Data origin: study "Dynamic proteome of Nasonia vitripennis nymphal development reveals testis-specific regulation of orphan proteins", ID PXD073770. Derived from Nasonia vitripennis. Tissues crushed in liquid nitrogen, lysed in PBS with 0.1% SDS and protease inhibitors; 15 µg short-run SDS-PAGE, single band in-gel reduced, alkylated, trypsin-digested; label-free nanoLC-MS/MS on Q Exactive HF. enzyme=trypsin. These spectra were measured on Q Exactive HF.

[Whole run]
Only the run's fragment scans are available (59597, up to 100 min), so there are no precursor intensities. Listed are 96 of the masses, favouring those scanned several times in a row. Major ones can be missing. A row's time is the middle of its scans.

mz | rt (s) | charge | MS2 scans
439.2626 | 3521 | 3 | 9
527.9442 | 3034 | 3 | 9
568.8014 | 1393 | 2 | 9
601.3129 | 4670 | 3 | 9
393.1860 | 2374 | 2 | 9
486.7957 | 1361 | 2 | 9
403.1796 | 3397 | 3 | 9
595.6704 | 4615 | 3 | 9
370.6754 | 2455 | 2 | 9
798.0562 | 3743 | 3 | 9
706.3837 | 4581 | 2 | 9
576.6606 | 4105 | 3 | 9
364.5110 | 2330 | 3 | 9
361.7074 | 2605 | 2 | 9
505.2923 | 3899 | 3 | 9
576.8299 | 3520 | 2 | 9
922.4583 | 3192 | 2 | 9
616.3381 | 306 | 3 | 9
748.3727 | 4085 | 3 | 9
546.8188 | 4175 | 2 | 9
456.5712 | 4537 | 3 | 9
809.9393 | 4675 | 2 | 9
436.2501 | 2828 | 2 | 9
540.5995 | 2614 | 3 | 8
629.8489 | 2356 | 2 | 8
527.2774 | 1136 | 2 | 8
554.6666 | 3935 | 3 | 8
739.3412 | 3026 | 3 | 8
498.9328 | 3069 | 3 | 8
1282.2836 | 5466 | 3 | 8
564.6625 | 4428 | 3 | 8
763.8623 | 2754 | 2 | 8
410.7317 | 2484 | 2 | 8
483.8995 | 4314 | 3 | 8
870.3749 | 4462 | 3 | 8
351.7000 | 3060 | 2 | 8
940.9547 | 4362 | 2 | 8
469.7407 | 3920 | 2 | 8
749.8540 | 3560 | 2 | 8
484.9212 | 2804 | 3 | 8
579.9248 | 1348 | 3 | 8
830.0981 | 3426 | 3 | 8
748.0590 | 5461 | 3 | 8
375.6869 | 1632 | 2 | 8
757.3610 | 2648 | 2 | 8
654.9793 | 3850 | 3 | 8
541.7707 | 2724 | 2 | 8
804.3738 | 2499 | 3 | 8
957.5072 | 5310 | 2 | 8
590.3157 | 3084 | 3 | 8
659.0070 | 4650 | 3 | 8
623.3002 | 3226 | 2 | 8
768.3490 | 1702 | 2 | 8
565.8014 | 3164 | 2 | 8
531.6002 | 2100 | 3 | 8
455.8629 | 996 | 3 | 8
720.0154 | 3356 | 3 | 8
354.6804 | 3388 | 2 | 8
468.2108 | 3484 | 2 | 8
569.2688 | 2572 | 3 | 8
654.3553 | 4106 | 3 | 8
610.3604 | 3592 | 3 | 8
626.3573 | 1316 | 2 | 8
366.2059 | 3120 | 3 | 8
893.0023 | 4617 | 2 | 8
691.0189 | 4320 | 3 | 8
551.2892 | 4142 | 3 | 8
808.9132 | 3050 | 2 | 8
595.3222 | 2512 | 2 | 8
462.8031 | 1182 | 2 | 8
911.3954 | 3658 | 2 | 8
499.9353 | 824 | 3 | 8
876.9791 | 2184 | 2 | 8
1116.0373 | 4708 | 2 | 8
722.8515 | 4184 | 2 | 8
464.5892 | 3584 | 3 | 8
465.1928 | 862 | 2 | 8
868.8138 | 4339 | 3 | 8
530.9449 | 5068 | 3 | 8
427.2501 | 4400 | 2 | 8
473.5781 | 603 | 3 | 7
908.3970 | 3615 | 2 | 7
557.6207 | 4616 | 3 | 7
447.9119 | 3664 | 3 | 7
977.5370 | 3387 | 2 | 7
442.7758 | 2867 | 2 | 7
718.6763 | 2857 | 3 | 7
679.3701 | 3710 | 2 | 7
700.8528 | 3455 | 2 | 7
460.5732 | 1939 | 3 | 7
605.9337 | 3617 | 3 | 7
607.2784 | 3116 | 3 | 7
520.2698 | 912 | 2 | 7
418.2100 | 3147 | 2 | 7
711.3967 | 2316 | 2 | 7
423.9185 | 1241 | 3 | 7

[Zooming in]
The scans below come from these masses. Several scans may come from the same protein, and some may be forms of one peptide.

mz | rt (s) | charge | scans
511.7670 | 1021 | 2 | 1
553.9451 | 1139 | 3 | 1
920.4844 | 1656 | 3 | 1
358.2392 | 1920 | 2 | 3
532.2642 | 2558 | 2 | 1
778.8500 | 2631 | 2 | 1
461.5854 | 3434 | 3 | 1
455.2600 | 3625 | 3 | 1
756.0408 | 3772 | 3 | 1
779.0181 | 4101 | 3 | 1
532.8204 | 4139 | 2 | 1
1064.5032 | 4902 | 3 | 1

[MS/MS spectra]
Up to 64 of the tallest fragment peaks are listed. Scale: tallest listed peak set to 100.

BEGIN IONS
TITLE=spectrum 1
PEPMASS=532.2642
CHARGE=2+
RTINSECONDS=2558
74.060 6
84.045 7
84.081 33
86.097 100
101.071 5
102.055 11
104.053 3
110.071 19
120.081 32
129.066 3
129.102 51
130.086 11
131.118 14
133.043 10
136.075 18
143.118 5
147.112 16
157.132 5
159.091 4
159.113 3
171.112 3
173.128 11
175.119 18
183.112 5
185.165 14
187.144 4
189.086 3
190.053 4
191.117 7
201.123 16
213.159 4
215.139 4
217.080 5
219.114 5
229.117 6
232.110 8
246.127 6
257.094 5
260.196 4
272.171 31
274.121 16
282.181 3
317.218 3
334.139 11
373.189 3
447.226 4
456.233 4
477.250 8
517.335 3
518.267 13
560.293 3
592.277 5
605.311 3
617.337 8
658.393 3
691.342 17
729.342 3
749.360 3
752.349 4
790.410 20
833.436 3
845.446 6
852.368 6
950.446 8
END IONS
Suggested sequence: IC(cam)VVDC(cam)GLK
ID confidence: 0.90
Lower-ranked matches: n/a
Annotated peaks:
- 147.112: y1 +K
- 260.196: y2 +L
- 317.218: y3 +G
- 477.250: y4 +C(cam)
- 592.277: y5 +D
- 691.342: y6 +V
- 790.410: y7 +V
- 950.446: y8 +C(cam)
- 274.121: b2 +IC(cam)
- 373.189: b3 +V
- 129.102: y1-H2O
- 130.086: y1-NH3
- 246.127: a2
- 84.081: immonium K-NH3
- 86.097: immonium L/I
- 133.043: immonium C(cam)

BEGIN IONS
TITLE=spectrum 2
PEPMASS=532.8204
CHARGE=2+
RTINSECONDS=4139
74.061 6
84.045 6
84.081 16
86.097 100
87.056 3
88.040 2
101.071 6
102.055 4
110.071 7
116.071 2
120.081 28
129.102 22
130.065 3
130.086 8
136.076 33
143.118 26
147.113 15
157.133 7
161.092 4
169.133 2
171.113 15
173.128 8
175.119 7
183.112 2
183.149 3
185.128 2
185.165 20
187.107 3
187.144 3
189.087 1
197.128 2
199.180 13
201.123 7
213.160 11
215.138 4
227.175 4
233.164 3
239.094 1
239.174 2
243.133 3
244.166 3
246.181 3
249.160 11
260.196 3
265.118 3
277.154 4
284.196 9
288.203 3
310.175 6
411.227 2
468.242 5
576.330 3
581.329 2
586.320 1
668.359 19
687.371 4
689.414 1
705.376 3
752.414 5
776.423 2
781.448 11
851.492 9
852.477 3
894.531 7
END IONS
Suggested sequence: GILLSIGTYK
ID confidence: 0.99
Lower-ranked matches: n/a
Annotated peaks:
- 147.113: y1 +K
- 310.175: y2 +Y
- 411.227: y3 +T
- 468.242: y4 +G
- 581.329: y5 +I
- 668.359: y6 +S
- 781.448: y7 +L
- 894.531: y8 +L
- 171.113: b2 +GI
- 284.196: b3 +L
- 129.102: y1-H2O
- 130.086: y1-NH3
- 143.118: a2
- 173.128: internal-LS-CO
- 183.112: internal-LS-H2O
- 199.180: internal-IL-CO
- 201.123: internal-LS
- 227.175: internal-IL
- 265.118: internal-TY
- 74.061: immonium T
- 84.081: immonium K-NH3
- 86.097: immonium L/I
- 136.076: immonium Y

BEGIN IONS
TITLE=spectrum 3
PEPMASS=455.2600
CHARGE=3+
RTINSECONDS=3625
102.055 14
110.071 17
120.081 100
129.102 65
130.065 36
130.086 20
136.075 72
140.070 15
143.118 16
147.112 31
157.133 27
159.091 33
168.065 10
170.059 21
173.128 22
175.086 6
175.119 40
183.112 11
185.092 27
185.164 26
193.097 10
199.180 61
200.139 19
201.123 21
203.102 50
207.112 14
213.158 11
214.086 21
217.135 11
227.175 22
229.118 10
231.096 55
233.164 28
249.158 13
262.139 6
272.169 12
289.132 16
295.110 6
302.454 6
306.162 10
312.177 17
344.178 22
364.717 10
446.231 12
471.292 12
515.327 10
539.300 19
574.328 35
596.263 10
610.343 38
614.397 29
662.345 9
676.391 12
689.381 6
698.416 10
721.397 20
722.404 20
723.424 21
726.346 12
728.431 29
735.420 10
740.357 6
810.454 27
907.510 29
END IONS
Suggested sequence: TELLPSIANLHR
ID confidence: 0.99
Lower-ranked matches: n/a
Annotated peaks:
- 175.119: y1 +R
- 312.177: y2 +H
- 539.300: y4 +NL
- 610.343: y5 +A
- 723.424: y6 +I
- 810.454: y7 +S
- 907.510: y8 +P
- 231.096: b2 +TE
- 344.178: b3 +L
- 203.102: a2
- 102.055: immonium E
- 110.071: immonium H

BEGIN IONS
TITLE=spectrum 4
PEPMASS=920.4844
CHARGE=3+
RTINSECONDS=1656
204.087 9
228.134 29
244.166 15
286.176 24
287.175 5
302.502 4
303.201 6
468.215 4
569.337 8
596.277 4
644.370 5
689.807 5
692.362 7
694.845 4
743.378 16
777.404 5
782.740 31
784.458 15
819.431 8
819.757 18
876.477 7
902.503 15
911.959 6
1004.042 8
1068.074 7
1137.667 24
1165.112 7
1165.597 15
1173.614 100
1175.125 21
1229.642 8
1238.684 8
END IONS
Suggested sequence: SVVQPNQQQQQQQTPQKPIAASTPK
ID confidence: 0.90
Lower-ranked matches: n/a
Annotated peaks:
- 244.166: y2 +PK
- 784.458: y8
- 1137.667: y11 +PQK
- 569.337: y11++
- 1004.042: y18++
- 1068.074: y19++ +Q
- 1173.614: y21++ +PN
- 286.176: b3 +SVV
- 1165.112: y21-NH3++
- 228.134: internal-VQ
- 596.277: internal-PNQQQ

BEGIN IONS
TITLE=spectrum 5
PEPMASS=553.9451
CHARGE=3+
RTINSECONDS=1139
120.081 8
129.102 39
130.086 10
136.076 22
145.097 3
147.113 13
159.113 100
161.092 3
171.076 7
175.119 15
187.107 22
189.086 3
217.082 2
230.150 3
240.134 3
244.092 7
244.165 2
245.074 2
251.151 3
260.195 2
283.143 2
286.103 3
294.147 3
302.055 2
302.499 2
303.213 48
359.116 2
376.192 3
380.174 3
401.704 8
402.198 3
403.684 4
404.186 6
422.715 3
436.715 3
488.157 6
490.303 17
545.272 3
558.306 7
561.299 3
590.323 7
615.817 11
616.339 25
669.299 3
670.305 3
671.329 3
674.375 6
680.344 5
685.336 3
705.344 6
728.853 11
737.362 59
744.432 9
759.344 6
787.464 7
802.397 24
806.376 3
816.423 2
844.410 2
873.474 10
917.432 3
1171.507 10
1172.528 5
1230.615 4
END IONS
Suggested sequence: SVNEDELEKPTDKR
ID confidence: 0.99
Lower-ranked matches: n/a
Annotated peaks:
- 175.119: y1 +R
- 303.213: y2 +K
- 616.339: y5 +PTD
- 744.432: y6 +K
- 873.474: y7 +E
- 558.306: y9++ +EL
- 1230.615: y10 +D
- 615.817: y10++
- 680.344: y11++ +E
- 737.362: y12++ +N
- 187.107: b2 +SV
- 671.329: y11-H2O++
- 728.853: y12-NH3++
- 283.143: b3-H2O
- 670.305: b12-H2O++
- 159.113: a2
- 189.086: internal-TD-CO
- 217.082: internal-TD
- 244.092: internal-NE
- 245.074: internal-ED
- 359.116: internal-NED
- 488.157: internal-NEDE

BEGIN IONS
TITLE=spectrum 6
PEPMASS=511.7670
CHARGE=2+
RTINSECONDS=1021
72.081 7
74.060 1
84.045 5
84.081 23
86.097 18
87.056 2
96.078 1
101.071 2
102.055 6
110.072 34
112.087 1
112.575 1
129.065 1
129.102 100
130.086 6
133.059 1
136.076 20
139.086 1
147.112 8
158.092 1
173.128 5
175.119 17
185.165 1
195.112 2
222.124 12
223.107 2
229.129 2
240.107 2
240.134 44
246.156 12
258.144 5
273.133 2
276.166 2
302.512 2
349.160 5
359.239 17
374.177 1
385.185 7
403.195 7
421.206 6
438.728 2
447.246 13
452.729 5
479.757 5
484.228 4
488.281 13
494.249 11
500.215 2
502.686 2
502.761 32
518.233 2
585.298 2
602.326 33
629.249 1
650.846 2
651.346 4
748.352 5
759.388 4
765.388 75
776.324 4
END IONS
Suggested sequence: EKYNELAR
ID confidence: 0.99
Lower-ranked matches: n/a
Annotated peaks:
- 175.119: y1 +R
- 246.156: y2 +A
- 359.239: y3 +L
- 488.281: y4 +E
- 602.326: y5 +N
- 765.388: y6 +Y
- 447.246: y7++ +K
- 258.144: b2 +EK
- 421.206: b3 +Y
- 158.092: y1-NH3
- 229.129: y2-NH3
- 585.298: y5-NH3
- 438.728: y7-NH3++
- 240.134: b2-H2O
- 403.195: b3-H2O
- 102.055: a1
- 502.761: precursor-H2O++
- 84.045: immonium E-H2O
- 84.081: immonium K-NH3
- 86.097: immonium L/I
- 87.056: immonium N
- 112.087: immonium R-NH3
- 136.076: immonium Y

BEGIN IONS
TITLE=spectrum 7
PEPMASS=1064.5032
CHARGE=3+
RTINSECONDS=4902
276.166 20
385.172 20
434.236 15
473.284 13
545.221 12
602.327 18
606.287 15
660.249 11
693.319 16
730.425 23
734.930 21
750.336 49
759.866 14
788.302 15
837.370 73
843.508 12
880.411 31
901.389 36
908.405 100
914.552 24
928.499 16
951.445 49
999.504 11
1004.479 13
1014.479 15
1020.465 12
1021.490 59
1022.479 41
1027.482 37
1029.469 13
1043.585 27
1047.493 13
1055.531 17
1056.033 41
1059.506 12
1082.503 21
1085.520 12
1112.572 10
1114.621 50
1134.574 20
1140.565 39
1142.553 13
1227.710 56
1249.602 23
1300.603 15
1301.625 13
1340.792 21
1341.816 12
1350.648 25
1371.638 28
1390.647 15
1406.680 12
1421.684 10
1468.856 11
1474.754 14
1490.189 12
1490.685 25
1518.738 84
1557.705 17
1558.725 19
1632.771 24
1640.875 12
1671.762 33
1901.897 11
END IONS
Suggested sequence: VIAESDAMQEFLTDRLEEDGDQGPAVDLK
ID confidence: 0.60
Lower-ranked matches: another sequence or form (0.40)
Annotated peaks:
- 999.504: y10
- 1059.506: y19++
- 1490.189: y27++
- 1490.685: y27++ iso1

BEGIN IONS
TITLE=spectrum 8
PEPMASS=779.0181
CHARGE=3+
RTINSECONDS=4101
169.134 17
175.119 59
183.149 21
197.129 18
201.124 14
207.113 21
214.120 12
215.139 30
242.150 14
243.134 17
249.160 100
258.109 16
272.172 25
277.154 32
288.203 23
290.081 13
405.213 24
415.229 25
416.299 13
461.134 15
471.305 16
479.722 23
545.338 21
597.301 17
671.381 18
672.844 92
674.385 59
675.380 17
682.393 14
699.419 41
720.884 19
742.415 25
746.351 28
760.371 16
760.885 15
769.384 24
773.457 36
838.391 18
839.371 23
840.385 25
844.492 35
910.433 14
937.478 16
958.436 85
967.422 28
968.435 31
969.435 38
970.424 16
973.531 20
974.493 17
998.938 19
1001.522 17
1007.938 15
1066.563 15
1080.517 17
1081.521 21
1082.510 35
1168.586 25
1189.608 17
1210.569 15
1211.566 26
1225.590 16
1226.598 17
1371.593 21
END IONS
Suggested sequence: no reliable match

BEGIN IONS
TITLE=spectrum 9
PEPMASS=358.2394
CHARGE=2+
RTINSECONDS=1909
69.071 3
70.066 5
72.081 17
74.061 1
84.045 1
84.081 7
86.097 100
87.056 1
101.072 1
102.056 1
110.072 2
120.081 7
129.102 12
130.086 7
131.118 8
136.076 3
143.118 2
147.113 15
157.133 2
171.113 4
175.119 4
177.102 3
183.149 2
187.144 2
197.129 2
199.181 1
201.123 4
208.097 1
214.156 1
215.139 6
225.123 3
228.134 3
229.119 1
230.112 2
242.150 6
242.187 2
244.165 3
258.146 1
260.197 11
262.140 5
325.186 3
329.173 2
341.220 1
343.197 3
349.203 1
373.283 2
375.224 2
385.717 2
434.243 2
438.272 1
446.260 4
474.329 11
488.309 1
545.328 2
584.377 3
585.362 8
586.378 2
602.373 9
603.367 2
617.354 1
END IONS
Suggested sequence: no confident match

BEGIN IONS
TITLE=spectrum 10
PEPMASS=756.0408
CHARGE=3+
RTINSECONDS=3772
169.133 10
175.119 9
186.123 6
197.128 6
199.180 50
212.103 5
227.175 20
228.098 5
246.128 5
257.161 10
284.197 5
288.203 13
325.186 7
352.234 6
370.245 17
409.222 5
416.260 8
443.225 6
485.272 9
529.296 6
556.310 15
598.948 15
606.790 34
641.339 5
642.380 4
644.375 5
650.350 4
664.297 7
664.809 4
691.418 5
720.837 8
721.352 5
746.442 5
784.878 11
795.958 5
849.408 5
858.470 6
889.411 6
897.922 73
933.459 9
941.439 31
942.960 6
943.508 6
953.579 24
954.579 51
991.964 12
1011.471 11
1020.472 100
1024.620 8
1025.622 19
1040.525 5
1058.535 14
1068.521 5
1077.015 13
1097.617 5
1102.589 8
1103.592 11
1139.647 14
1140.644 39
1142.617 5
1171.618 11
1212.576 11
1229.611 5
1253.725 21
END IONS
Suggested sequence: ILGTSPEQIDGAENRFEFSR
ID confidence: 0.99
Lower-ranked matches: n/a
Annotated peaks:
- 175.119: y1 +R
- 409.222: y3 +FS
- 1212.576: y10
- 606.790: y10++
- 664.297: y11++ +D
- 784.878: y13++ +QI
- 897.922: y15++ +PE
- 941.439: y16++ +S
- 991.964: y17++ +T
- 1020.472: y18++ +G
- 1077.015: y19++ +L
- 227.175: b2 +IL
- 284.197: b3 +G
- 889.411: y15-NH3++
- 1011.471: y18-H2O++
- 199.180: a2

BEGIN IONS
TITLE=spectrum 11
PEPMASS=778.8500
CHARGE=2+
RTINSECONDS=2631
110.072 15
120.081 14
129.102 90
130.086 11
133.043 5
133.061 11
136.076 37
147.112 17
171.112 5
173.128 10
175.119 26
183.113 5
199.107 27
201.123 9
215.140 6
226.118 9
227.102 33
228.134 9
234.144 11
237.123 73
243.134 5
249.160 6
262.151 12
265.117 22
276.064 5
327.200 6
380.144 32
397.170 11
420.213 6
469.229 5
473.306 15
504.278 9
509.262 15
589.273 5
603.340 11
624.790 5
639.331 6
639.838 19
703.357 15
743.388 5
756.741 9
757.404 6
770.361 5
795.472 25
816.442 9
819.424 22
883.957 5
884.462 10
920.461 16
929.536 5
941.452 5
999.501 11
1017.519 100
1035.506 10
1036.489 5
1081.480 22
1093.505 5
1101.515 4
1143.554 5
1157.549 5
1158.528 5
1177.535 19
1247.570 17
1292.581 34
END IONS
Suggested sequence: TYDC(cam)PTSEVELSR
ID confidence: 0.99
Lower-ranked matches: n/a
Annotated peaks:
- 175.119: y1 +R
- 262.151: y2 +S
- 504.278: y4 +EL
- 603.340: y5 +V
- 819.424: y7 +SE
- 920.461: y8 +T
- 1017.519: y9 +P
- 509.262: y9++
- 1177.535: y10 +C(cam)
- 589.273: y10++
- 1292.581: y11 +D
- 265.117: b2 +TY
- 380.144: b3 +D
- 999.501: y9-H2O
- 237.123: a2
- 171.112: internal-PT-CO
- 173.128: internal-LS-CO
- 183.113: internal-LS-H2O
- 199.107: internal-PT
- 201.123: internal-LS
- 215.140: internal-EL-CO
- 243.134: internal-EL
- 276.064: internal-DC(cam)
- 133.043: immonium C(cam)
- 136.076: immonium Y

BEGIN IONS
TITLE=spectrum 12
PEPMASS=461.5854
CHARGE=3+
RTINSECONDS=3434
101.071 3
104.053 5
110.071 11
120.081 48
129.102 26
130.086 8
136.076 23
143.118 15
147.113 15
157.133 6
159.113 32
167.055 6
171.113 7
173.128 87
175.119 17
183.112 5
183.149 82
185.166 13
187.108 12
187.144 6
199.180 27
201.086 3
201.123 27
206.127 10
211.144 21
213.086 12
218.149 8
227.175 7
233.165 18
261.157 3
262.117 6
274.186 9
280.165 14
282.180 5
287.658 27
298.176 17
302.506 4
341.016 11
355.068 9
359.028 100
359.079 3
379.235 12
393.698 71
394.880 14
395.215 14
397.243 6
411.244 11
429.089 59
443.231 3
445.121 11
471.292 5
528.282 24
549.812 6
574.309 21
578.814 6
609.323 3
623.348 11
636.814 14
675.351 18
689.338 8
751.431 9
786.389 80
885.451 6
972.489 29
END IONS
Suggested sequence: SLPISVPDYHVR
ID confidence: 0.99
Lower-ranked matches: n/a
Annotated peaks:
- 175.119: y1 +R
- 274.186: y2 +V
- 411.244: y3 +H
- 206.127: y3++
- 574.309: y4 +Y
- 287.658: y4++
- 689.338: y5 +D
- 786.389: y6 +P
- 393.698: y6++
- 885.451: y7 +V
- 443.231: y7++
- 394.880: y10+++ +PIS
- 201.123: b2 +SL
- 298.176: b3 +P
- 183.112: b2-H2O
- 280.165: b3-H2O
- 173.128: a2
- 397.243: internal-PISV
- 609.323: internal-PISVPD
- 110.071: immonium H
- 136.076: immonium Y
- 395.215: y10+++ iso1

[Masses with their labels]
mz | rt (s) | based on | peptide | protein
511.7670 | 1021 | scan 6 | EKYNELAR | E2 ubiquitin-conjugating enzyme (A0A7M7LJL3)
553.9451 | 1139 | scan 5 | SVNEDELEKPTDKR | Dihydroorotase (A0A7M7QJ80)
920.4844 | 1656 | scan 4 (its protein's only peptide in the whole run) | SVVQPNQQQQQQQTPQKPIAASTPK | Death-inducer obliterator 1 (A0A7M7H910) (rests on one peptide)
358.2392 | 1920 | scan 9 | unknown | -
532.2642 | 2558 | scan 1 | IC(cam)VVDC(cam)GLK | Dihydroorotase (A0A7M7QJ80)
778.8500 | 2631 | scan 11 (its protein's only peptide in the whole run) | TYDC(cam)PTSEVELSR | ATP-dependent RNA helicase YTHDC2 (A0A7M7Q1K2) (rests on one peptide)
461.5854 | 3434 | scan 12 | SLPISVPDYHVR | Sorting nexin-27 (A0A7M7IVS5)
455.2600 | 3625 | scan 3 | TELLPSIANLHR | Dihydroorotase (A0A7M7QJ80)
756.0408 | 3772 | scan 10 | ILGTSPEQIDGAENRFEFSR | Dihydroorotase (A0A7M7QJ80)
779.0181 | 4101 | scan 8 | unknown | -
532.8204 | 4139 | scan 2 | GILLSIGTYK | Dihydroorotase (A0A7M7QJ80)
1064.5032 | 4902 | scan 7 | VIAESDAMQEFLTDRLEEDGDQGPAVDLK (uncertain) | Sorting nexin-27 (A0A7M7IVS5), if the peptide is right

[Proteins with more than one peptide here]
- Scans 1, 2, 3, 5 and 10: 5 peptides of Dihydroorotase (A0A7M7QJ80). These scans cover residues 191-199, 807-820, 1045-1064, 1325-1334 and 1337-1348 of its 2247 residues.